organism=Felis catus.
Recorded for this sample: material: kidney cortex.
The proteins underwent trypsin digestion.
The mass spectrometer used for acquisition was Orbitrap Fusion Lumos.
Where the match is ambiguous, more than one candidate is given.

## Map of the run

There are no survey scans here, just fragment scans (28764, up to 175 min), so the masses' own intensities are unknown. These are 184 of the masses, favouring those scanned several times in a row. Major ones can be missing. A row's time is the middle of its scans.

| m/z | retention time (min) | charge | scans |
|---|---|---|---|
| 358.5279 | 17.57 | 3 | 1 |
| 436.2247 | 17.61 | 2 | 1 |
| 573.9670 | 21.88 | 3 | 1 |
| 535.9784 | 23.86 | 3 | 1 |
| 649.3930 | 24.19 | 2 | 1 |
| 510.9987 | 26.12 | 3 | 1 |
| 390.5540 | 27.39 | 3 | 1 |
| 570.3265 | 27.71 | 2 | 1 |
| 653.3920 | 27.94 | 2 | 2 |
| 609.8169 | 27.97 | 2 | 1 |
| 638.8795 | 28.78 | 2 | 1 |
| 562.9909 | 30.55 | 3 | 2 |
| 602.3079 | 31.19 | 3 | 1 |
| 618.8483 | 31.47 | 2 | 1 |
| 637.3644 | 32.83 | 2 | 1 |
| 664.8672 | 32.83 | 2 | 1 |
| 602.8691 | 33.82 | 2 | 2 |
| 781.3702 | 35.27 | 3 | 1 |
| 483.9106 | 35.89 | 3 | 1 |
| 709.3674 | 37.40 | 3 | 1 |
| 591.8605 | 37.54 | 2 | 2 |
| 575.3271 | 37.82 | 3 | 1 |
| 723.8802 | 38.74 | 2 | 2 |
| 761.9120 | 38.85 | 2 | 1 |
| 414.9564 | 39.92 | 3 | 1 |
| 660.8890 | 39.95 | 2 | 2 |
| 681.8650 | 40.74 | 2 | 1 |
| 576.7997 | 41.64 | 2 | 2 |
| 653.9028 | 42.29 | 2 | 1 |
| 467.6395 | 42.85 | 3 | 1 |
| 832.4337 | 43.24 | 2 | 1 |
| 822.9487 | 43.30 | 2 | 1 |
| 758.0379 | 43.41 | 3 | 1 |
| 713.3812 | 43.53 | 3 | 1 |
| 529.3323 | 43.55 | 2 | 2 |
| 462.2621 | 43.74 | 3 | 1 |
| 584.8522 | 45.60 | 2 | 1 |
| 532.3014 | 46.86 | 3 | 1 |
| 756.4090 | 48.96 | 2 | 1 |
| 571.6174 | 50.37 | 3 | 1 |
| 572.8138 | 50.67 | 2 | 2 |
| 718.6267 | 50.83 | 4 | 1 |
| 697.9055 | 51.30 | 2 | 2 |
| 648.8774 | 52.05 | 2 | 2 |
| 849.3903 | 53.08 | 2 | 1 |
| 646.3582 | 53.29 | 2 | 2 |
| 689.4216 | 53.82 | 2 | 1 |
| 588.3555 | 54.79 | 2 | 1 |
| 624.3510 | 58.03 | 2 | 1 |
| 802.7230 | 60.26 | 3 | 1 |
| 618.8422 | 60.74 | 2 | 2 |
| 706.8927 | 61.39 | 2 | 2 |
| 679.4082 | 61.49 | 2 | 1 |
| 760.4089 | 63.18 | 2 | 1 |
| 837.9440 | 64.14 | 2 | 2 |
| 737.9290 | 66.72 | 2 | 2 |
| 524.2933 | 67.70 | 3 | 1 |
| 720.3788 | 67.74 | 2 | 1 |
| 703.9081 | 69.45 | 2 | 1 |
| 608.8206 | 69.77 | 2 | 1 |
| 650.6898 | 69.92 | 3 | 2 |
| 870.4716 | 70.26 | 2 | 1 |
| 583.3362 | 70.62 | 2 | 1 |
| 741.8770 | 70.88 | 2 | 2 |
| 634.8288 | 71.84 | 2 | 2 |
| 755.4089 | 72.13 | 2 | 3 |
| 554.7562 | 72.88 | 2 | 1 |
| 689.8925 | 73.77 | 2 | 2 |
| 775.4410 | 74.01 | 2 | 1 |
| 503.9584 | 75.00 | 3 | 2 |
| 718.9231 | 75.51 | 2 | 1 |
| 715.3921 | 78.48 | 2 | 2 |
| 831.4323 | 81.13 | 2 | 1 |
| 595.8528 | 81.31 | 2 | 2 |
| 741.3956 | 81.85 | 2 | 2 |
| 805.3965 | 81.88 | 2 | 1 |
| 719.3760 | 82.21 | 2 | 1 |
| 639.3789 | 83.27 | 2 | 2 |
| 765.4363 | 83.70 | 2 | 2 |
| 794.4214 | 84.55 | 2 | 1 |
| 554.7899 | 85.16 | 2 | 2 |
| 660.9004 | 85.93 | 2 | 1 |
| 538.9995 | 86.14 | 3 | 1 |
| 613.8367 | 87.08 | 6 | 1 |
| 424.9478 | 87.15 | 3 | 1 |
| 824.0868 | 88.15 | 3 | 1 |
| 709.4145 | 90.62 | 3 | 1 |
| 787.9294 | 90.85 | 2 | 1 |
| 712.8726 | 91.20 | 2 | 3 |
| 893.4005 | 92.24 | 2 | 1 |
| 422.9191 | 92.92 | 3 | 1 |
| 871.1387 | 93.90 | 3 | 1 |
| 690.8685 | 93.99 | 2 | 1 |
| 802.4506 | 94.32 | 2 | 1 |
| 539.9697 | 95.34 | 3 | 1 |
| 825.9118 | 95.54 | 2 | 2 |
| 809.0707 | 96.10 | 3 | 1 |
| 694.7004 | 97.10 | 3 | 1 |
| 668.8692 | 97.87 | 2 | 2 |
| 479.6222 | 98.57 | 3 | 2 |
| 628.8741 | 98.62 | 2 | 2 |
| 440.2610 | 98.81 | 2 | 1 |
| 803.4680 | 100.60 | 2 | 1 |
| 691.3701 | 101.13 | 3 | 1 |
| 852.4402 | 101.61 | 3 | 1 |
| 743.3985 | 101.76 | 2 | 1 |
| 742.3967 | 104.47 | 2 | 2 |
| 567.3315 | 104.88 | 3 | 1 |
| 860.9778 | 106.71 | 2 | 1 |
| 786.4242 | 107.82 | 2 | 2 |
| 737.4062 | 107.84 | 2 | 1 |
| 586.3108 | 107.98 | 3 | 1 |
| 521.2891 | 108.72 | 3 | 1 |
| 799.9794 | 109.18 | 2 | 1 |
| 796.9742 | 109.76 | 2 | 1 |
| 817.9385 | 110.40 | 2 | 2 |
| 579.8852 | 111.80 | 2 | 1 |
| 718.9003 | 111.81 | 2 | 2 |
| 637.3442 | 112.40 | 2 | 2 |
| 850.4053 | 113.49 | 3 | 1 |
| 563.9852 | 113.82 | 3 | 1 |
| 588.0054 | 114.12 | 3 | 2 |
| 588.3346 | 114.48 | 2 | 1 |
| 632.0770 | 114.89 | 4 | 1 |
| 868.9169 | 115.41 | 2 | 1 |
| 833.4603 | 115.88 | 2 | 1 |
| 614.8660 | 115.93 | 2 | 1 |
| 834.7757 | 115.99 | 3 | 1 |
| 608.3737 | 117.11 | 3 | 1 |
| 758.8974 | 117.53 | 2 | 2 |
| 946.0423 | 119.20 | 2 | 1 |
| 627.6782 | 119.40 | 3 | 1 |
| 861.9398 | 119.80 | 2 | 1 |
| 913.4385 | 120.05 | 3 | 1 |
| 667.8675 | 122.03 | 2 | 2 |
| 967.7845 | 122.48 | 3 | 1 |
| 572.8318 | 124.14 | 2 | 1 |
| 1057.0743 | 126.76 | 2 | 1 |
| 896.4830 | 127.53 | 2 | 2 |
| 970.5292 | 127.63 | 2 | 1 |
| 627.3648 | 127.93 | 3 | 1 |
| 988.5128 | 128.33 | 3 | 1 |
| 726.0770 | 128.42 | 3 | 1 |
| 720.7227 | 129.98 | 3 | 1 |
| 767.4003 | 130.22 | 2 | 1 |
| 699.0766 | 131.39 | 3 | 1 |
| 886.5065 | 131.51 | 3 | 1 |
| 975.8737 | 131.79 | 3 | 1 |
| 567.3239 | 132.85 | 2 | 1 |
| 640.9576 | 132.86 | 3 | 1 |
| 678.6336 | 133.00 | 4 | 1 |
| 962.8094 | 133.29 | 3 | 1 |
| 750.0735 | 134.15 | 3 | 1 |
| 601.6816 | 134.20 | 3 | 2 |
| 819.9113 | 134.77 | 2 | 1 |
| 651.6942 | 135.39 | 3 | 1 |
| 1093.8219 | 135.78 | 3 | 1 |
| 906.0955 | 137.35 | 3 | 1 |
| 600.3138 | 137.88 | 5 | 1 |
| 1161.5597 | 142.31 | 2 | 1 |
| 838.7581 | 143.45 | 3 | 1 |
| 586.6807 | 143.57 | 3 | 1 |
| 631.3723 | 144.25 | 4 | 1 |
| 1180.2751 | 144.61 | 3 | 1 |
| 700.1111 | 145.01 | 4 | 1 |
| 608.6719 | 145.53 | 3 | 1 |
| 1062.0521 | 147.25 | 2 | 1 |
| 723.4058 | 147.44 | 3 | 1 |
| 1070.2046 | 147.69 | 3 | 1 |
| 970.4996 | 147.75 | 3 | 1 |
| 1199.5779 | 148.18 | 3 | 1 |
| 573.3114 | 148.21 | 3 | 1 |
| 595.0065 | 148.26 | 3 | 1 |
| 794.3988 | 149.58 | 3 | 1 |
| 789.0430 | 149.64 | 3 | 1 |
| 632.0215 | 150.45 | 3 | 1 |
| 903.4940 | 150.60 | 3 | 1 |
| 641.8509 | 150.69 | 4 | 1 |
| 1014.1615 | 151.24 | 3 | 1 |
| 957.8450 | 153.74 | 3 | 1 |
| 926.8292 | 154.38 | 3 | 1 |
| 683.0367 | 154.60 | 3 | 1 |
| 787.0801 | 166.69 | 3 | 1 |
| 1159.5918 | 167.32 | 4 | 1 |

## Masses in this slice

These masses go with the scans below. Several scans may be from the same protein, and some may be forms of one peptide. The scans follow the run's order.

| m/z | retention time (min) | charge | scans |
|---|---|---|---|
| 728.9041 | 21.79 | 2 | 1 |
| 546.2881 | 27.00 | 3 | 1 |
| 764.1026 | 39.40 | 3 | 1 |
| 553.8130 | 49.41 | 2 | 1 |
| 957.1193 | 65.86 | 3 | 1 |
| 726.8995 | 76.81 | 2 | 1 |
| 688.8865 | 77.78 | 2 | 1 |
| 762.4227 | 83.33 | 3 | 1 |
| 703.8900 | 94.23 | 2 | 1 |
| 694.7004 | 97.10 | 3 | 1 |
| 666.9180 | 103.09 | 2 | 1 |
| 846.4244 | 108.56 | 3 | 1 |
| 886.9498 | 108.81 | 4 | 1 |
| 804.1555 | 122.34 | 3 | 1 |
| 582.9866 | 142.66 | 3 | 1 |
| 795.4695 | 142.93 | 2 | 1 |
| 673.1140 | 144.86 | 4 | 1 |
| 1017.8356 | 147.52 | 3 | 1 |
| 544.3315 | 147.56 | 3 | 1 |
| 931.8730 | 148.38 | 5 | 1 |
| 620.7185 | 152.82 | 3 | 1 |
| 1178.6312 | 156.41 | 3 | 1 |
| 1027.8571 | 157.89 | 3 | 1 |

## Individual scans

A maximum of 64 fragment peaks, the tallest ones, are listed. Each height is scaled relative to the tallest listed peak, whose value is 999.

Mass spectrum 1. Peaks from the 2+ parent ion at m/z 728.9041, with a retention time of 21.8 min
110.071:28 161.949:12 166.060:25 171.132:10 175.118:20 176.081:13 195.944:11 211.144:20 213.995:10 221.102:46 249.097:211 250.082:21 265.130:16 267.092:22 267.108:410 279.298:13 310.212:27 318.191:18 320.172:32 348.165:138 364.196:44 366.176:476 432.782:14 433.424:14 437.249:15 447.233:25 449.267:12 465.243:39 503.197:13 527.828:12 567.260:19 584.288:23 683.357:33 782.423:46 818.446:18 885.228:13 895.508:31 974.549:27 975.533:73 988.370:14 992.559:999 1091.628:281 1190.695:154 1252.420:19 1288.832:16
Annotated peaks: imm(H) at 110.07; y1 at 175.12; internal-PI at 211.14; b2-H2O at 249.10; b2 at 267.11; internal-VPI at 310.21; b3-H2O at 348.17; b3 at 366.18; a4 at 437.25; b4-H2O at 447.23; b4 at 465.24; y5-NH3 at 567.26; y5 at 584.29; y6 at 683.36; y7 at 782.42; y8 at 895.51; y9-H2O at 974.55; y9-NH3 at 975.53; y9 at 992.56; y10 at 1091.63; y11 at 1190.70
Shortlist: {"EHVVPIVVSHNAR": "99%"}
Source protein: Cadherin domain-containing protein (CDH16, A0ABI7W4K3)

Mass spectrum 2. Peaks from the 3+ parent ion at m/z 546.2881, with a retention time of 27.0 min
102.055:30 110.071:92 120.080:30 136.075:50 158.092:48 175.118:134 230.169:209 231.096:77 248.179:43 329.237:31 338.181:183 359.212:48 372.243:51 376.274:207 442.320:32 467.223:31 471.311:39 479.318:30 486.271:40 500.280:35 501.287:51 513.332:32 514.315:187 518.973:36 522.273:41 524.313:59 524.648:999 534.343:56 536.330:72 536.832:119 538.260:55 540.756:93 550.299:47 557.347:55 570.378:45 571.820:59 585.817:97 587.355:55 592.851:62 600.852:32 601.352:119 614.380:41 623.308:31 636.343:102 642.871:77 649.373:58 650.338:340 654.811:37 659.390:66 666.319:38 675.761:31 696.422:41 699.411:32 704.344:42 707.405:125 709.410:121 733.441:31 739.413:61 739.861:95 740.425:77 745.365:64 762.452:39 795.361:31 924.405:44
Annotated peaks: imm(E) at 102.06; imm(Y) at 136.08; y1-NH3 at 158.09; y1 at 175.12; intact tag at 230.17; b1 at 329.24; y2 at 338.18; b2 at 442.32; y3 at 467.22; b6^2+ at 486.27; y4 at 538.26; y8^2+ at 540.76; b7^2+ at 550.30; b3 at 557.35; b8^2+ at 585.82; b9^2+ at 650.34; y10^2+ at 654.81; y5 at 666.32; b4-NH3 at 696.42; y6 at 795.36; y7 at 924.41
Shortlist: {"[TMT6plex]-VLDREEQAEYR": "99%"}
Source protein: Cadherin domain-containing protein (CDH16, A0ABI7W4K3)

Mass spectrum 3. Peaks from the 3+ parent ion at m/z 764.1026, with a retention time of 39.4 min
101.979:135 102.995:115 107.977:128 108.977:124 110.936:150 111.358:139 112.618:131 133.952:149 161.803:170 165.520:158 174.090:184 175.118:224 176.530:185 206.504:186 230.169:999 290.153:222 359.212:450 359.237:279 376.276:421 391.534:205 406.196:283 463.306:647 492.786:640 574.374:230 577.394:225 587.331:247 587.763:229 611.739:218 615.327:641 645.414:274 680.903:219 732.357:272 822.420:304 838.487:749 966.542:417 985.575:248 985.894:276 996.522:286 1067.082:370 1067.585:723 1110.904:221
Annotated peaks: intact tag at 230.17; b1 at 359.21; y1 at 376.28; y3 at 574.37; a4 at 587.33; b4 at 615.33; y4 at 645.41; y14^2+ at 838.49; y17^2+ at 966.54; b8 at 996.52
Shortlist: {"[TMT6plex]-EANAPGQVPGERPLAPTK[TMT6plex]": "90%"}
Source protein: Sulfatase-modifying factor enzyme-like domain-containing protein (SUMF1, A0ABI7W518)

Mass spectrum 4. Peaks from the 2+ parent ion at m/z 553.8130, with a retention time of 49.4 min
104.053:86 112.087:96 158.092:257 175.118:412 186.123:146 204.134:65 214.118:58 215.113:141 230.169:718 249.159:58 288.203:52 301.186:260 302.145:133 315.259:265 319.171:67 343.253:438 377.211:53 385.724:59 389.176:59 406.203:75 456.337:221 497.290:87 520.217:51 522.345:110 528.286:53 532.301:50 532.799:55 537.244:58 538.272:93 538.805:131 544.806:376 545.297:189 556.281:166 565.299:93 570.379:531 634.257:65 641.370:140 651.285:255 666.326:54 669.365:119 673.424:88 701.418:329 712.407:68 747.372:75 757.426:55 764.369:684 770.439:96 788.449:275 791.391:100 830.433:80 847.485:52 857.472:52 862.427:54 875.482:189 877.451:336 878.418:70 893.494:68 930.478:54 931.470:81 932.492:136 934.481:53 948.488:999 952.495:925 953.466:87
Annotated peaks: imm(M) at 104.05; imm(R-NH3) at 112.09; y1-NH3 at 158.09; y1 at 175.12; y2-NH3 at 215.11; intact tag at 230.17; y3-NH3 at 302.15; a1 at 315.26; y3 at 319.17; b1 at 343.25; y4-NH3 at 389.18; y4 at 406.20; b2 at 456.34; y5-NH3 at 520.22; y5 at 537.24; p-H2O^2+ at 544.81; p-NH3^2+ at 545.30; b3 at 570.38; y6-NH3 at 634.26; y6 at 651.29; a4 at 673.42; b4 at 701.42; y7 at 764.37; b5-H2O at 770.44; b5 at 788.45; a6 at 847.49; b6-H2O at 857.47; b6 at 875.48
Shortlist: {"[TMT6plex]-ILNMSSGR": "99%"}
Source protein: 3-hydroxyisobutyrate dehydrogenase (HIBADH, A0ABI7XB76)
Likely co-fragmented peptide: [TMT6plex]-MGFPEAAR/2 at m/z 554.29, with b3 at 565.30; y7 at 747.37; b5 at 791.39; b6 at 862.43

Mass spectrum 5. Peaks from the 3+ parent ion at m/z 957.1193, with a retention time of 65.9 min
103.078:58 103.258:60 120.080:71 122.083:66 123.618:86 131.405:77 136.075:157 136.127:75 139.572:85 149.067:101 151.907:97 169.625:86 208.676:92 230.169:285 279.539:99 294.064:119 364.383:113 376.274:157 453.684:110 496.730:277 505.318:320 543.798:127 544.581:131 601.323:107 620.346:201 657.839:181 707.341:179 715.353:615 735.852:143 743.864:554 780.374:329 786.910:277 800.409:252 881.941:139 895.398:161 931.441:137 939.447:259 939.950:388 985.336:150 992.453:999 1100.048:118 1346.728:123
Annotated peaks: imm(F) at 120.08; imm(Y) at 136.08; intact tag at 230.17; y1 at 376.27; y6^2+ at 496.73; y2 at 505.32; b8^2+ at 543.80; y3 at 620.35; b10^2+ at 657.84; b11^2+ at 715.35; b12^2+ at 743.86; y4 at 780.37; b13^2+ at 800.41; b14^2+ at 881.94; y5 at 895.40; b15^2+ at 939.45; b15^2+ 13C at 939.95; y6 at 992.45
Shortlist: {"[TMT6plex]-ARPEGAFQNNDGLYDPDC[Carbamidomethyl]DEK[TMT6plex]": "99%"}
Source protein: Epithelial cell adhesion molecule (EPCAM, A0ABI7X5K1)

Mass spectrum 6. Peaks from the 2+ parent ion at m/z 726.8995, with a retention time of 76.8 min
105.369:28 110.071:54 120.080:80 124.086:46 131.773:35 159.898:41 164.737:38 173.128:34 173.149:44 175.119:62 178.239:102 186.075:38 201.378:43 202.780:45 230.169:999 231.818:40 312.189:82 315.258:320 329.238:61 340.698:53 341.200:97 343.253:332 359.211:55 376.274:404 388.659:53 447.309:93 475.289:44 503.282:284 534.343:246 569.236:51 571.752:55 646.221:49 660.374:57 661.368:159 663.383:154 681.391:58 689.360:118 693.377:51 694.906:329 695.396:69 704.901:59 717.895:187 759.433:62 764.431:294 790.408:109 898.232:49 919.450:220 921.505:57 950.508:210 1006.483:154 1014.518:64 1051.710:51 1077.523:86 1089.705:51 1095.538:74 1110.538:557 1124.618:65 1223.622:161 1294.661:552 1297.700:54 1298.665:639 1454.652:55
Annotated peaks: intact tag at 230.17; a1 at 315.26; b1 at 343.25; y1 at 376.27; y2 at 447.31; a2 at 475.29; b2 at 503.28; y3 at 534.34; a3 at 661.37; y4 at 663.38; b3 at 689.36; p-H2O^2+ at 717.90; y5 at 764.43; b4 at 790.41; b5 at 919.45; y6 at 950.51; b6 at 1006.48; b7 at 1077.52; y7 at 1110.54
Shortlist: {"[TMT6plex]-IC[Carbamidomethyl]WTESAK[TMT6plex]": "99%"}
Source protein: Amine oxidase (MAOB, A0ABI7VS46)

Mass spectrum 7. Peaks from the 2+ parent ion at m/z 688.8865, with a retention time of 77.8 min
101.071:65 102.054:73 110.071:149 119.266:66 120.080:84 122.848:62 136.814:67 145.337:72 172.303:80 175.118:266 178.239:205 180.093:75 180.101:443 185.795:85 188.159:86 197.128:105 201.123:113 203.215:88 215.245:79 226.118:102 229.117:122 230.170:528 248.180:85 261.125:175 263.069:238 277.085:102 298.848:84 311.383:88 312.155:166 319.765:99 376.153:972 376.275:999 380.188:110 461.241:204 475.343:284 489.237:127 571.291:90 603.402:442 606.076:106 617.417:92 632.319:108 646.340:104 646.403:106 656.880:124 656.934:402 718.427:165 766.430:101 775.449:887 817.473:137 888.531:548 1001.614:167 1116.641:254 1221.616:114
Annotated peaks: imm(Q) at 101.07; b2-CH4SO at 197.13; internal-DL-CO at 201.12; internal-DL at 229.12; intact tag at 230.17; b2 at 261.13; internal-M[Oxidation]D at 263.07; b3-CH4SO at 312.16; b3 at 376.15; y1 at 376.28; a4 at 461.24; y2 at 475.34; b4 at 489.24; y3 at 603.40; y4 at 718.43; y5 at 775.45; y6 at 888.53; y7 at 1001.61; y8 at 1116.64
Shortlist: {"IM[Oxidation]DLLGDQVK[TMT6plex]": "99%"}
Source protein: Amine oxidase (MAOB, A0ABI7VS46)

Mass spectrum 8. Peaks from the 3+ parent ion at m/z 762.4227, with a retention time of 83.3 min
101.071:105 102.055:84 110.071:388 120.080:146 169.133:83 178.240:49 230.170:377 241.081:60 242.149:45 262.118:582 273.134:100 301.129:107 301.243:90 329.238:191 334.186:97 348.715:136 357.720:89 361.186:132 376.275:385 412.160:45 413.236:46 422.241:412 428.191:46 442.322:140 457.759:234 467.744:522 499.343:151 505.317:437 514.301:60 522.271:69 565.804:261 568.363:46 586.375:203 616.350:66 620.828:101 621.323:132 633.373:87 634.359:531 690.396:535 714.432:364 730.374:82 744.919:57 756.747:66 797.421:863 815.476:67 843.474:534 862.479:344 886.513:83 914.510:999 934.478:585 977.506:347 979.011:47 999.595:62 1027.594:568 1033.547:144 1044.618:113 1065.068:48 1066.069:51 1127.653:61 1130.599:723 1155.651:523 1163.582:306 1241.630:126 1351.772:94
Annotated peaks: imm(Q) at 101.07; imm(E) at 102.06; imm(H) at 110.07; intact tag at 230.17; internal-LQ at 242.15; internal-HY-CO at 273.13; internal-HY at 301.13; a1 at 301.24; b1 at 329.24; internal-PVH at 334.19; y1 at 376.28; b2 at 442.32; y5^2+ at 467.74; b3 at 499.34; y2 at 505.32; y7^2+ at 565.80; b4-H2O at 568.36; b4 at 586.38; y3-H2O at 616.35; y8-H2O^2+ at 620.83; y8-NH3^2+ at 621.32; y3 at 634.36; b5 at 714.43; b12^2+ at 744.92; p-NH3^3+ at 756.75; y4 at 797.42; a6 at 815.48; b6 at 843.47; a7 at 886.51; b7 at 914.51; y5 at 934.48; y15^2+ at 979.01; a8 at 999.60; b8 at 1027.59; y6 at 1033.55; a9 at 1127.65; y7 at 1130.60; b9 at 1155.65; y8-NH3 at 1241.63; b11 at 1351.77
Shortlist: {"[TMT6plex]-VLGSQEALQPVHYEEK[TMT6plex]": "99%"}
Source protein: Amine oxidase (MAOB, A0ABI7VS46)

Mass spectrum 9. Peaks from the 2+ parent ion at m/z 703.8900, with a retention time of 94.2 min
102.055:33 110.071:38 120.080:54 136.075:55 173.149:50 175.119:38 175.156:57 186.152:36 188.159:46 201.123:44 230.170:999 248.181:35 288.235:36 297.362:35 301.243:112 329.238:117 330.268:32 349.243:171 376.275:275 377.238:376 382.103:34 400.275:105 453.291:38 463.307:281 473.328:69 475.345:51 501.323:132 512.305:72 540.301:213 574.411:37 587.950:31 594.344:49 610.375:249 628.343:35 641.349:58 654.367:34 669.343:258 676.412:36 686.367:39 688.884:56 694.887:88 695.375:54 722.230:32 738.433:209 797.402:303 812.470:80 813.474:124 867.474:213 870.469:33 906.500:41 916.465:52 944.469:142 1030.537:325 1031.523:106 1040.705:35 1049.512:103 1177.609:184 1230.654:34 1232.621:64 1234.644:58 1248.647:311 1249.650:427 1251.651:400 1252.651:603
Annotated peaks: imm(E) at 102.06; imm(F) at 120.08; imm(Y) at 136.08; intact tag at 230.17; a1 at 349.24; y1 at 376.28; b1 at 377.24; y2 at 463.31; a2 at 512.31; b2 at 540.30; y3 at 610.38; a3 at 641.35; b3 at 669.34; p-H2O^2+ at 694.89; p-NH3^2+ at 695.38; y4 at 738.43; b4 at 797.40; y5 at 867.47; b5 at 944.47; y6 at 1030.54
Shortlist: {"[TMT6plex]-FYEQFSK[TMT6plex]": "99%"}
Source protein: Heat shock protein 90 alpha family class A member 1 (HSP90AA1, A0ABI7XXT9)

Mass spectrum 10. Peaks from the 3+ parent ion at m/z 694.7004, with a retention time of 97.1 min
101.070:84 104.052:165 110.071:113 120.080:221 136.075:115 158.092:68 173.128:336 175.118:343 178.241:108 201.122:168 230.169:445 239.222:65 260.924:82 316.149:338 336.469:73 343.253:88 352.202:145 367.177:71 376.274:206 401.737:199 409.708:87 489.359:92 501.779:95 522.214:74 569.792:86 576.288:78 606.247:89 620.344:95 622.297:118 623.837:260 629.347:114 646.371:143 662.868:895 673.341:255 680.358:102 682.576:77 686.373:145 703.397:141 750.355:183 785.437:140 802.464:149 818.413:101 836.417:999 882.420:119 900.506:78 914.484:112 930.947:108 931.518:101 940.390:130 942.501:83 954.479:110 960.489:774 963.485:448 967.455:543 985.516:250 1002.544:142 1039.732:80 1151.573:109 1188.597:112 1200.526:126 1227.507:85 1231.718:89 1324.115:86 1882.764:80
Annotated peaks: imm(M) at 104.05; imm(F) at 120.08; y1-NH3 at 158.09; y1 at 175.12; intact tag at 230.17; y6^2+ at 352.20; y7^2+ at 401.74; y9^2+ at 501.78; b4 at 620.34; y11^2+ at 623.84; y5-NH3 at 629.35; y5 at 646.37; y6-NH3 at 686.37; y6 at 703.40; y7-NH3 at 785.44; y7 at 802.46; b6-H2O at 818.41; b6 at 836.42; y8-NH3 at 914.48; b16^2+ at 954.48; b7 at 967.46; y9-NH3 at 985.52; y9 at 1002.54; b9 at 1151.57
Shortlist: {"[TMT6plex]-STTTTDMIAEVGPAFRR": "99%"}
Source protein: ATP-dependent (S)-NAD(P)H-hydrate dehydratase (CARKD, A0ABI7WHA6)

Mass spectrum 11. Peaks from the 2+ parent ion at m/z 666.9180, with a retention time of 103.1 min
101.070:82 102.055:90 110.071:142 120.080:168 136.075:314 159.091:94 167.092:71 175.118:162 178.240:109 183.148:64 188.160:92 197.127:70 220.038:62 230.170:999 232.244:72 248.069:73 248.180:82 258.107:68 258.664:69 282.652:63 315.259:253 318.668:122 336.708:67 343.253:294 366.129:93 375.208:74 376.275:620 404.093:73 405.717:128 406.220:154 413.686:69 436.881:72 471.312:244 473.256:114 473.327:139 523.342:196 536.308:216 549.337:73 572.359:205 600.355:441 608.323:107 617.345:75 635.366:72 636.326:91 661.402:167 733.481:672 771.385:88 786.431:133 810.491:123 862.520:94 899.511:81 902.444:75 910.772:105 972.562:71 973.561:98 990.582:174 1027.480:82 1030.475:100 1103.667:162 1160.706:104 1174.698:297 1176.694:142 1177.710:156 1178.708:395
Annotated peaks: imm(Q) at 101.07; imm(E) at 102.06; imm(F) at 120.08; intact tag at 230.17; a1 at 315.26; b1 at 343.25; y1 at 376.28; b2 at 471.31; y2 at 523.34; a3 at 572.36; b3 at 600.36; y4 at 733.48; b5 at 810.49; y5 at 862.52; y6-H2O at 972.56; y6-NH3 at 973.56; y6 at 990.58
Shortlist: {"[TMT6plex]-IQEPLFK[TMT6plex]": "98%"}
Source protein: Serine/threonine-protein phosphatase 2A 56 kDa regulatory subunit (PPP2R5E, A0ABI7ZHD1)

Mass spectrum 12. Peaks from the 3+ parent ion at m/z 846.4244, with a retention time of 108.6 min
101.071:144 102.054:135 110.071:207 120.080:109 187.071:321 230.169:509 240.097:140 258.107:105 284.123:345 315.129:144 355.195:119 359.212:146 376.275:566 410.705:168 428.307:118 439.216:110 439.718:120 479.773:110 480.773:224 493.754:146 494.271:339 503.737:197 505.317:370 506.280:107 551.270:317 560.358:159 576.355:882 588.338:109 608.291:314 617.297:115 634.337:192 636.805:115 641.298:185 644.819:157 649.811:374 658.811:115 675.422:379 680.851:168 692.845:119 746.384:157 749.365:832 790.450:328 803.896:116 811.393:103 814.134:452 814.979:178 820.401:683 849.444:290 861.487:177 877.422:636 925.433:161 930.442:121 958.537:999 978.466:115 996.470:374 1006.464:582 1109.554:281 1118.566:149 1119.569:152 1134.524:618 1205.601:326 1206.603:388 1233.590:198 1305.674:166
Annotated peaks: imm(Q) at 101.07; imm(E) at 102.05; imm(F) at 120.08; internal-DA at 187.07; intact tag at 230.17; internal-EQ-H2O at 240.10; internal-EQ at 258.11; internal-PAD at 284.12; internal-QDA at 315.13; b1 at 359.21; y1 at 376.28; y7^2+ at 479.77; y2 at 505.32; b2 at 506.28; y8-NH3^2+ at 551.27; y3 at 576.36; b3 at 634.34; y4 at 675.42; b4 at 749.37; y5 at 790.45; b5 at 820.40; y6 at 861.49; b6 at 877.42; y7 at 958.54; a7 at 978.47; b7 at 1006.46; y8 at 1118.57; y8 13C at 1119.57; b8 at 1134.52; y9 at 1205.60; y9 13C at 1206.60; b9 at 1233.59
Shortlist: {"[TMT6plex]-EFQDAGEQVVSC[Carbamidomethyl]PADVAEK[TMT6plex]": "99%"}
Source protein: 3-hydroxyisobutyrate dehydrogenase (HIBADH, A0ABI7XB76)
Likely co-fragmented peptide: [TMT6plex]-VVC[Carbamidomethyl]FNHDNTLLATGGTDGYVR/3 at m/z 846.76, with b2 at 428.31; y4 at 494.27; b3 at 588.34; b5 at 849.44; y9 at 925.43; y10 at 996.47; y11 at 1109.55

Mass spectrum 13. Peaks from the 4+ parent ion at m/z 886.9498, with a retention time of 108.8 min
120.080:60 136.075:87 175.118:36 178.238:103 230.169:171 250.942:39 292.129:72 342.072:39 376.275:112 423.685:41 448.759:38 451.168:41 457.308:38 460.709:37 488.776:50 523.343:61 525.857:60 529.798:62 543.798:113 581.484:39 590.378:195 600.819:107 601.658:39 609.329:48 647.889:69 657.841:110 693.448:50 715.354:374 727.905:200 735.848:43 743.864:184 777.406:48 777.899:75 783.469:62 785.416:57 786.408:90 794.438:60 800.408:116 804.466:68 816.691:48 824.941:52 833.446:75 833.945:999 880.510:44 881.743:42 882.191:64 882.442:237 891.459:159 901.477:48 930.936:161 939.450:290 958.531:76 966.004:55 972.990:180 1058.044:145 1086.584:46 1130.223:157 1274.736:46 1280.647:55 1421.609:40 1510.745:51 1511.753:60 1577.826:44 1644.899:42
Annotated peaks: imm(F) at 120.08; imm(Y) at 136.08; intact tag at 230.17; y1 at 376.28; b2 at 457.31; y2 at 523.34; y5^2+ at 525.86; b8^2+ at 543.80; y6^2+ at 590.38; b9^2+ at 600.82; y7^2+ at 647.89; b10^2+ at 657.84; y4 at 693.45; b11^2+ at 715.35; y8^2+ at 727.91; b12^2+ at 743.86; y9^2+ at 785.42; b6-NH3 at 794.44; b13^2+ at 800.41; y10-H2O^2+ at 824.94; y10^2+ at 833.95; p-H2O^4+ at 882.19; p-NH3^4+ at 882.44; y11^2+ at 891.46; b15-NH3^2+ at 930.94; b15^2+ at 939.45; b7 at 958.53; y12^2+ at 972.99; y14^2+ at 1058.04; b8 at 1086.58
Shortlist: {"[TMT6plex]-ARPEGAFQNNDGLYDPDC[Carbamidomethyl]DEK[TMT6plex]GLFK[TMT6plex] isolated at M+1": "99%"}
Source protein: Epithelial cell adhesion molecule (EPCAM, A0ABI7X5K1)

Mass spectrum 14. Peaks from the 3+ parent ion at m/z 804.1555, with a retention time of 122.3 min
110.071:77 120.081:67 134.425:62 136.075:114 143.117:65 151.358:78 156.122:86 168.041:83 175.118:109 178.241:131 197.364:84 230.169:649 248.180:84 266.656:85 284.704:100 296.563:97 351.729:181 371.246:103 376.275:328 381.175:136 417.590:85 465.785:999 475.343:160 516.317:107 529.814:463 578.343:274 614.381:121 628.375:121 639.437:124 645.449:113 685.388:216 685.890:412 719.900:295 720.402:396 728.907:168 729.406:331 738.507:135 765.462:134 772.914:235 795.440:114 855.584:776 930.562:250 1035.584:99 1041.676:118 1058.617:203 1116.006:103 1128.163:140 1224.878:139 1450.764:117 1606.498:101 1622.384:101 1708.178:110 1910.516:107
Annotated peaks: intact tag at 230.17; b2^2+ at 351.73; b4^2+ at 465.79; b5^2+ at 529.81; b6^2+ at 578.34; internal-PLK[TMT6plex]A at 639.44; y4 at 645.45; b8^2+ at 685.39; b9-H2O^2+ at 719.90; b9-H2O^2+ 13C at 720.40; b9^2+ at 728.91; internal-PLK[TMT6plex]AV at 738.51; y6 at 855.58; b4 at 930.56; y8 at 1041.68; b5 at 1058.62
Shortlist: {"[TMT6plex]-K[TMT6plex]DLDQPVDSVPLK[TMT6plex]AVV": "99%"}
Source protein: Cadherin domain-containing protein (CDH16, A0ABI7W4K3)

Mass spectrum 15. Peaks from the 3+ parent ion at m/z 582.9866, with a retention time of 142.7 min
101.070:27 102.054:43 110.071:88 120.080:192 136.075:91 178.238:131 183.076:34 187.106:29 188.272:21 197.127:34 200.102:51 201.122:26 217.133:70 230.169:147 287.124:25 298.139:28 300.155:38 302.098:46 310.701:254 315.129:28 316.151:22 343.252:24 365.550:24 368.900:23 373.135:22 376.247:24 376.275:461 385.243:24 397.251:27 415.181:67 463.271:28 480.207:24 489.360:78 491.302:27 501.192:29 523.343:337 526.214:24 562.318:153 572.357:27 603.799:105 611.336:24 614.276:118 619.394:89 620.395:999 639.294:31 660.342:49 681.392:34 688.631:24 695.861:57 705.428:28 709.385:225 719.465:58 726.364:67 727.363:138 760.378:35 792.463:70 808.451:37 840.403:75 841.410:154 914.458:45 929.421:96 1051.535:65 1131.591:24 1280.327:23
Annotated peaks: imm(Q) at 101.07; imm(E) at 102.05; imm(F) at 120.08; b2-NH3 at 183.08; internal-VP at 197.13; b2 at 200.10; internal-LS at 201.12; intact tag at 230.17; internal-LSD-H2O at 298.14; internal-EGL at 300.16; internal-DEG at 302.10; y3^2+ at 310.70; b3 at 315.13; internal-LSD at 316.15; internal-QDE at 373.14; y1 at 376.28; internal-DEGL at 415.18; b5 at 501.19; y2 at 523.34; b6 at 614.28; y3 at 620.40; y4 at 719.47; b7 at 727.36; b9 at 929.42
Shortlist: {"AQDEGLLSDVVPFK[TMT6plex]": "99%"}
Source protein: Trifunctional enzyme subunit beta, mitochondrial (HADHB, A0ABI7XL76)

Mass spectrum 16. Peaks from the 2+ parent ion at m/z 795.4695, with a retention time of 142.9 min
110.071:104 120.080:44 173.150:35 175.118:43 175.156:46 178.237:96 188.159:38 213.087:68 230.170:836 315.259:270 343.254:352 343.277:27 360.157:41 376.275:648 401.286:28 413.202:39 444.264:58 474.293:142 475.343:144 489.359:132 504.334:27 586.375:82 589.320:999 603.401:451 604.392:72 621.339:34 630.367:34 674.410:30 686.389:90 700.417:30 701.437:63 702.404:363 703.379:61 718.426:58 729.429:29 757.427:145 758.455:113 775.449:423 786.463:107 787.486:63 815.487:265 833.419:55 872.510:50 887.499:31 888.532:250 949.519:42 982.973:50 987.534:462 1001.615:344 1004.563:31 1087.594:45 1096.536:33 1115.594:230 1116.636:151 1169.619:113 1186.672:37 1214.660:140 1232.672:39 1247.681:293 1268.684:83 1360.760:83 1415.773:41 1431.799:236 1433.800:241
Compared with scan 7, the neutral mass is about 213.17 Da heavier. Shared peaks include scan 7's y1, y2, y3, y4, y5, y6, y7 and y8. Shifted by that mass: scan 7's b2 to 474.29, b3 to 589.32, b4 to 702.40.
Annotated peaks: intact tag at 230.17; a1 at 315.26; b1 at 343.25; internal-MDL at 360.16; y1 at 376.28; b2 at 474.29; y2 at 475.34; y3-NH3 at 586.38; b3 at 589.32; y3 at 603.40; a4 at 674.41; y4-H2O at 700.42; b4 at 702.40; y4 at 718.43; y5 at 775.45; p-H2O^2+ at 786.46; b5 at 815.49; b6 at 872.51; y6 at 888.53; b7 at 987.53; y7 at 1001.62; a8 at 1087.59; b8 at 1115.59; y8 at 1116.64; a9 at 1186.67; b9 at 1214.66; y9 at 1247.68
Shortlist: {"[TMT6plex]-IMDLLGDQVK[TMT6plex]": "99%"}
Source protein: Amine oxidase (MAOB, A0ABI7VS46)

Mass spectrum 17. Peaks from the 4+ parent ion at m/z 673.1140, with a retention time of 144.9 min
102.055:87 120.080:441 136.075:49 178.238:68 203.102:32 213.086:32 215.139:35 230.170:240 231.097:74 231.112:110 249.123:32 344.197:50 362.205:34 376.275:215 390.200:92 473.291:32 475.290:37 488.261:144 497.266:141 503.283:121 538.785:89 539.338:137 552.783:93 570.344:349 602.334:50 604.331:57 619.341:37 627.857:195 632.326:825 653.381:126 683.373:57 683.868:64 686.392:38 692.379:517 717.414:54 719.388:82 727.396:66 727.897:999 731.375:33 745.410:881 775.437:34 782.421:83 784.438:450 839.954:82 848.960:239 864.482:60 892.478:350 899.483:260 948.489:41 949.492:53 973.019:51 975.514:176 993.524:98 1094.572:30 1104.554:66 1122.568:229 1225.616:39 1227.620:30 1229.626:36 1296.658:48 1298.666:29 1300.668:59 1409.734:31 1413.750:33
Annotated peaks: imm(E) at 102.06; imm(F) at 120.08; imm(Y) at 136.08; internal-TE-CO at 203.10; internal-TE-H2O at 213.09; intact tag at 230.17; internal-TE at 231.10; internal-FT-H2O at 231.11; internal-FT at 249.12; a1 at 362.21; y1 at 376.28; b1 at 390.20; internal-DK[TMT6plex] at 473.29; a2 at 475.29; b2 at 503.28; y2 at 539.34; y5^2+ at 570.34; internal-EDK[TMT6plex] at 602.33; a3 at 604.33; y6-NH3^2+ at 619.34; y6^2+ at 627.86; b3 at 632.33; y3 at 653.38; y7-H2O^2+ at 683.37; y7-NH3^2+ at 683.87; y7^2+ at 692.38; a4 at 717.41; y8-NH3^2+ at 719.39; b4-H2O at 727.40; y8^2+ at 727.90; internal-EDK[TMT6plex]E at 731.38; b4 at 745.41; y9-H2O^2+ at 775.44; y4 at 782.42; y9^2+ at 784.44; y10-H2O^2+ at 839.95; y10^2+ at 848.96; a5 at 864.48; b5 at 892.48; y11^2+ at 899.48; y12^2+ at 973.02; b6-H2O at 975.51; b6 at 993.52; a7 at 1094.57; b7-H2O at 1104.55; b7 at 1122.57
Shortlist: {"[TMT6plex]-C[Carbamidomethyl]LELFTELAEDK[TMT6plex]ENYK[TMT6plex]": "99%"}
Source protein: Heat shock protein 90 alpha family class A member 1 (HSP90AA1, A0ABI7XXT9)

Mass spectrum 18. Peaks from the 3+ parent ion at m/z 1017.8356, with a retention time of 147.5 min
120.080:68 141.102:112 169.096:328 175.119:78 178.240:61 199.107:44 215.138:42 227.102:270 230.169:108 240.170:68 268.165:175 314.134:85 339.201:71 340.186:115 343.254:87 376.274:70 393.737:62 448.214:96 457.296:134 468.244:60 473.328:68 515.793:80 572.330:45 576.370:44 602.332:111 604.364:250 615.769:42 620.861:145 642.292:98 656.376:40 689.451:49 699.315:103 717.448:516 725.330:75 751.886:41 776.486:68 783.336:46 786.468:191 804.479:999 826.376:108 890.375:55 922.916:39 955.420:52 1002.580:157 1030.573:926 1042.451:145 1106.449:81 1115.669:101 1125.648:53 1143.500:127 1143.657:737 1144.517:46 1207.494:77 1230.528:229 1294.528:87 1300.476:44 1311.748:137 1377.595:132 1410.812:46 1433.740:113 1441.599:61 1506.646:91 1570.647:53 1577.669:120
Annotated peaks: imm(F) at 120.08; internal-PA-CO at 141.10; internal-PA at 169.10; y1 at 175.12; internal-PE-CO at 199.11; internal-PE at 227.10; intact tag at 230.17; internal-PAV at 268.17; internal-SPE at 314.13; internal-PAVA at 339.20; internal-PEL at 340.19; b1 at 343.25; y4 at 448.21; b2 at 457.30; internal-PAVAE at 468.24; a3 at 576.37; b3 at 604.36; y6 at 642.29; a4 at 689.45; b4 at 717.45; y7-CH4SO at 725.33; a5 at 776.49; b5-H2O at 786.47; b5 at 804.48; y8-CH4SO at 826.38; y8 at 890.38; y9-CH4SO at 955.42; a7 at 1002.58; b7 at 1030.57; y10-CH4SO at 1042.45; y10 at 1106.45; a8 at 1115.67; b8-H2O at 1125.65; y11-CH4SO at 1143.50; b8 at 1143.66; y11 at 1207.49; y12-CH4SO at 1230.53; y12 at 1294.53; b10 at 1311.75; y13-CH4SO at 1377.60; b11 at 1410.81; y13 at 1441.60; y14-CH4SO at 1506.65; y14 at 1570.65; y15-CH4SO at 1577.67
Shortlist: {"[TMT6plex]-LNFLSPELPAVAEFSTSETM[Oxidation]GHSADR": "99%"}
Source protein: Trifunctional enzyme subunit beta, mitochondrial (HADHB, A0ABI7XL76)

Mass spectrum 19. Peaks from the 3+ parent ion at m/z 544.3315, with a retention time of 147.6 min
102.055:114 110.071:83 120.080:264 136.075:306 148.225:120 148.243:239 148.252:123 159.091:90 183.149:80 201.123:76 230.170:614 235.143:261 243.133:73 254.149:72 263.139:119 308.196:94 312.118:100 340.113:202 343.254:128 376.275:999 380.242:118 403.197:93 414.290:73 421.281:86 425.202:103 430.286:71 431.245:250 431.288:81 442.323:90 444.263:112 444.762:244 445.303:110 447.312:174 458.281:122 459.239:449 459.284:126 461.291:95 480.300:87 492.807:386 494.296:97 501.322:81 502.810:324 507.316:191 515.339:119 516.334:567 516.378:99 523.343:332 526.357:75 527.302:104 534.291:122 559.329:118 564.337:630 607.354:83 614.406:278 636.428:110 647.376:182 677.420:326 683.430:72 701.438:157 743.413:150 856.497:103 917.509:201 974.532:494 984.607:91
Annotated peaks: imm(Y) at 136.08; intact tag at 230.17; a2 at 235.14; b2 at 263.14; internal-IPP at 308.20; y1 at 376.28; internal-IPPI at 421.28; y7^2+ at 492.81; y2 at 507.32; b5 at 534.29; y3 at 564.34; b6 at 647.38; y4 at 677.42; y7 at 984.61
Shortlist: {"YVISAIPPILGMK[TMT6plex]": "99%"}
Source protein: Amine oxidase (MAOB, A0ABI7VS46)

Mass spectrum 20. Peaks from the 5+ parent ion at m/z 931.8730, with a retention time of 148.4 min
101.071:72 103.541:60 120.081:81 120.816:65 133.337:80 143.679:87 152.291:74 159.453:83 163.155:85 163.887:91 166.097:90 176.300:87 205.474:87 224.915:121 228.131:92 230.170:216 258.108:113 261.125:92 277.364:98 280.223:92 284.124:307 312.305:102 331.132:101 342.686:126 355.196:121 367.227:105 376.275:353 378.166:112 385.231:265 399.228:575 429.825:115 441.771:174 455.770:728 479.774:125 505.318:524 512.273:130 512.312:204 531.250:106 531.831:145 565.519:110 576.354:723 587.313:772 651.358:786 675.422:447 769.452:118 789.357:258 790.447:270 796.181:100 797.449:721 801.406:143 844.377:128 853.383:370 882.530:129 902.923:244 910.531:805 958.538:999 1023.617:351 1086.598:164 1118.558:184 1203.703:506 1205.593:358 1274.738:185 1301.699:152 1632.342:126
Against scan 12, this peptide measures about 2118.08 Da heavier. Recurring here: scan 12's y2, y3, y4, y5, y7, y7^2+, y8 and y9.
Annotated peaks: imm(Q) at 101.07; imm(F) at 120.08; internal-QV at 228.13; intact tag at 230.17; internal-EQ at 258.11; internal-PDA at 284.12; b4^2+ at 342.69; b1 at 367.23; y1 at 376.28; internal-YDV at 378.17; b5^2+ at 399.23; b6^2+ at 455.77; y7^2+ at 479.77; y2 at 505.32; b7^2+ at 512.31; y3 at 576.35; b3 at 587.31; b9^2+ at 651.36; y4 at 675.42; a5 at 769.45; y5 at 790.45; b5 at 797.45; internal-PDAC[Carbamidomethyl]K[TMT6plex] at 801.41; b6 at 910.53; y7 at 958.54; b7 at 1023.62; y8 at 1118.56; y9 at 1205.59; b9 at 1301.70
Shortlist: {"[TMT6plex]-HGYPLIIYDVFPDAC[Carbamidomethyl]K[TMT6plex]EFQDAGEQVVSC[Carbamidomethyl]PADVAEK[TMT6plex]": "90%"}
Source protein: 3-hydroxyisobutyrate dehydrogenase (HIBADH, A0ABI7XB76)

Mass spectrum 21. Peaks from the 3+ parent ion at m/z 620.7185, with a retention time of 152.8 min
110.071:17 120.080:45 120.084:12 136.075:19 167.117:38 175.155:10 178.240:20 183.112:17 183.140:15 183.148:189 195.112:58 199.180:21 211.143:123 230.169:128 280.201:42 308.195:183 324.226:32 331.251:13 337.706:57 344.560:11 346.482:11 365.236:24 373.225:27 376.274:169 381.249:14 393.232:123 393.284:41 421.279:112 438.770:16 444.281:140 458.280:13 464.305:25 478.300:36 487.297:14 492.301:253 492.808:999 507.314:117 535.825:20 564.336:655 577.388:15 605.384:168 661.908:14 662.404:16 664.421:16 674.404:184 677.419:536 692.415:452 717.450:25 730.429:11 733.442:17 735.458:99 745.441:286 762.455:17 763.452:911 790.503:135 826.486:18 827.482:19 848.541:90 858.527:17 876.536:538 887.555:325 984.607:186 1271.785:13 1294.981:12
Relative to scan 19, the neutral mass is about 229.16 Da heavier. Shared peaks include scan 19's y1, y2, y3, y4, y7 and y7^2+. Shifted by that mass: that scan's b2 to 492.30, b5 to 763.45, b6 to 876.54.
Annotated peaks: imm(Y) at 136.08; internal-PP-CO at 167.12; internal-IP-CO at 183.15; internal-PP at 195.11; internal-IP at 211.14; intact tag at 230.17; internal-IPP at 308.20; internal-PIL at 324.23; a1 at 365.24; y1 at 376.27; internal-PILG at 381.25; b1 at 393.23; internal-IPPI at 421.28; y6^2+ at 444.28; a2 at 464.31; internal-PPILG at 478.30; b2 at 492.30; y7^2+ at 492.81; y2 at 507.31; y3 at 564.34; a3 at 577.39; b3 at 605.38; a4 at 664.42; b4-H2O at 674.40; y4 at 677.42; b4 at 692.42; a5 at 735.46; b5-H2O at 745.44; b5 at 763.45; y5 at 790.50; a6 at 848.54; b6-H2O at 858.53; b6 at 876.54; y6 at 887.56; y7 at 984.61
Shortlist: {"[TMT6plex]-YVISAIPPILGMK[TMT6plex]": "99%"}
Source protein: Amine oxidase (MAOB, A0ABI7VS46)

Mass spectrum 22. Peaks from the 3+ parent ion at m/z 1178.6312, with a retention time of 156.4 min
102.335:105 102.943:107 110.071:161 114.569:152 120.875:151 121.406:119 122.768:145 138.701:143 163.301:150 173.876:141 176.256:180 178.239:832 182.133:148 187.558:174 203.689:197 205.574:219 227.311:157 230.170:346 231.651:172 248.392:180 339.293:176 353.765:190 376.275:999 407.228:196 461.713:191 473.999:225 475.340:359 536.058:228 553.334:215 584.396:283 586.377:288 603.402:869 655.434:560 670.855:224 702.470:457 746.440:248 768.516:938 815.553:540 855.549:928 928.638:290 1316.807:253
Annotated peaks: intact tag at 230.17; y1 at 376.28; y2 at 475.34; b4 at 584.40; y3-NH3 at 586.38; y3 at 603.40; b5 at 655.43; y4 at 702.47; b6 at 768.52; y5 at 815.55; b7 at 855.55; y6 at 928.64; y9 at 1316.81
Shortlist: {"[TMT6plex]-LGALALSPEGSTSLDQDM[Oxidation]EGPYQLLVQVK[TMT6plex]": "90%"}
Source protein: Cadherin domain-containing protein (CDH16, A0ABI7W4K3)

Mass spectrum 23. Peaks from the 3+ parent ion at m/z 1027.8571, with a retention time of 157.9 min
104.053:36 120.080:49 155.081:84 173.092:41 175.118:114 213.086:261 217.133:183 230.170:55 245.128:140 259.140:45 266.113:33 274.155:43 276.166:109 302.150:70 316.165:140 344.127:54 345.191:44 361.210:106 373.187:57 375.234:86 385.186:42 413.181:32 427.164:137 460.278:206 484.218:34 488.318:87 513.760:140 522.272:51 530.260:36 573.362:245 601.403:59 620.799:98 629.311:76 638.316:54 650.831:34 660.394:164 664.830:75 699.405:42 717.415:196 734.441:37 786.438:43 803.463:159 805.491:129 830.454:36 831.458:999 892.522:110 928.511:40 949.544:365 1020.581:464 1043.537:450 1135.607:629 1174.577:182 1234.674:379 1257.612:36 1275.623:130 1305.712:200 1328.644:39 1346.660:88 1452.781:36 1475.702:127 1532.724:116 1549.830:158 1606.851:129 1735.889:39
Annotated peaks: imm(M) at 104.05; imm(F) at 120.08; internal-GP at 155.08; internal-TA at 173.09; y1 at 175.12; internal-PD at 213.09; internal-PF-CO at 217.13; intact tag at 230.17; internal-PF at 245.13; y2-NH3 at 259.14; y2 at 276.17; internal-GPF at 302.15; internal-PFA at 316.17; internal-PDM at 344.13; b1 at 361.21; internal-GPFA at 373.19; y3 at 375.23; b2 at 460.28; y4 at 488.32; internal-PFAVD at 530.26; b3 at 573.36; y5 at 601.40; b4 at 660.39; b5-H2O at 699.41; b5 at 717.42; a6 at 803.46; y7 at 805.49; b6 at 831.46; y8 at 892.52; b7 at 928.51; y9 at 949.54; y10 at 1020.58; b8 at 1043.54; y11 at 1135.61; b9 at 1174.58; y12 at 1234.67; b10-H2O at 1257.61; b10 at 1275.62; y13 at 1305.71; b11-H2O at 1328.64; b11 at 1346.66; y14 at 1452.78; b12 at 1475.70; b13 at 1532.72; y15 at 1549.83; y16 at 1606.85; y17 at 1735.89
Shortlist: {"[TMT6plex]-MVLSGNPDMTAEGPFAVDAGSGFLLVTR": "99%"}
Source protein: Cadherin domain-containing protein (CDH16, A0ABI7W4K3)

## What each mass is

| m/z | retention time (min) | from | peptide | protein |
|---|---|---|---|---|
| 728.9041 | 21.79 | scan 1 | EHVVPIVVSHNAR | CDH16 |
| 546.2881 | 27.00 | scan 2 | [TMT6plex]-VLDREEQAEYR | CDH16 |
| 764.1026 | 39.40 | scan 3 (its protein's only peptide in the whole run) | [TMT6plex]-EANAPGQVPGERPLAPTK[TMT6plex] | SUMF1 (rests on one peptide) |
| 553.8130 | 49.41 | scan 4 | [TMT6plex]-ILNMSSGR | HIBADH |
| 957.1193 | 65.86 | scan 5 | [TMT6plex]-ARPEGAFQNNDGLYDPDC[Carbamidomethyl]DEK[TMT6plex] | EPCAM |
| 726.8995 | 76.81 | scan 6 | [TMT6plex]-IC[Carbamidomethyl]WTESAK[TMT6plex] | MAOB |
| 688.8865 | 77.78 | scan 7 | IM[Oxidation]DLLGDQVK[TMT6plex] | MAOB |
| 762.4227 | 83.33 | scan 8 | [TMT6plex]-VLGSQEALQPVHYEEK[TMT6plex] | MAOB |
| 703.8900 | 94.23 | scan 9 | [TMT6plex]-FYEQFSK[TMT6plex] | HSP90AA1 |
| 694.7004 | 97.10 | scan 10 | [TMT6plex]-STTTTDMIAEVGPAFRR | CARKD |
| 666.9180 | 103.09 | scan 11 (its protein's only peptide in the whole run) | [TMT6plex]-IQEPLFK[TMT6plex] | PPP2R5E (rests on one peptide) |
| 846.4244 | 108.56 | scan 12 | [TMT6plex]-EFQDAGEQVVSC[Carbamidomethyl]PADVAEK[TMT6plex] | HIBADH |
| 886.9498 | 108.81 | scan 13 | [TMT6plex]-ARPEGAFQNNDGLYDPDC[Carbamidomethyl]DEK[TMT6plex]GLFK[TMT6plex] isolated at M+1 | EPCAM |
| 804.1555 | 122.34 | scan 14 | [TMT6plex]-K[TMT6plex]DLDQPVDSVPLK[TMT6plex]AVV | CDH16 |
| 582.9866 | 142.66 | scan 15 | AQDEGLLSDVVPFK[TMT6plex] | HADHB |
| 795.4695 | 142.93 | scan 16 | [TMT6plex]-IMDLLGDQVK[TMT6plex] | MAOB |
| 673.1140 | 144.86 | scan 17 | [TMT6plex]-C[Carbamidomethyl]LELFTELAEDK[TMT6plex]ENYK[TMT6plex] | HSP90AA1 |
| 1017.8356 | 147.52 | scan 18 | [TMT6plex]-LNFLSPELPAVAEFSTSETM[Oxidation]GHSADR | HADHB |
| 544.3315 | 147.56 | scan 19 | YVISAIPPILGMK[TMT6plex] | MAOB |
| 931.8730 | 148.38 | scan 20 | [TMT6plex]-HGYPLIIYDVFPDAC[Carbamidomethyl]K[TMT6plex]EFQDAGEQVVSC[Carbamidomethyl]PADVAEK[TMT6plex] | HIBADH |
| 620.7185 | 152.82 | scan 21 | [TMT6plex]-YVISAIPPILGMK[TMT6plex] | MAOB |
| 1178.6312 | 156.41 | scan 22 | [TMT6plex]-LGALALSPEGSTSLDQDM[Oxidation]EGPYQLLVQVK[TMT6plex] | CDH16 |
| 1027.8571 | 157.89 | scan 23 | [TMT6plex]-MVLSGNPDMTAEGPFAVDAGSGFLLVTR | CDH16 |

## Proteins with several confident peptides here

- Scans 1, 2, 14, 22 and 23: 5 peptides of Cadherin domain-containing protein (CDH16, A0ABI7W4K3). These scans cover residues 55-93, 186-214, 739-751 and 814-829 of its 829 residues.
- Scans 4, 12 and 20: 3 peptides of 3-hydroxyisobutyrate dehydrogenase (HIBADH, A0ABI7XB76). These scans cover residues 61-95 and 243-250 of its 336 residues.
- Scans 5 and 13: 2 peptides of Epithelial cell adhesion molecule (EPCAM, A0ABI7X5K1). These scans cover residues 82-106 of its 314 residues.
- Scans 6, 7, 8, 16, 19 and 21: 4 peptides of Amine oxidase (MAOB, A0ABI7VS46). These scans cover residues 157-164, 223-232, 261-273 and 373-388 of its 522 residues.
- Scans 9 and 17: 2 peptides of Heat shock protein 90 alpha family class A member 1 (HSP90AA1, A0ABI7XXT9). These scans cover residues 476-491 and 493-499 of its 788 residues.
- Scans 15 and 18: 2 peptides of Trifunctional enzyme subunit beta, mitochondrial (HADHB, A0ABI7XL76). These scans cover residues 239-264 and 290-303 of its 509 residues.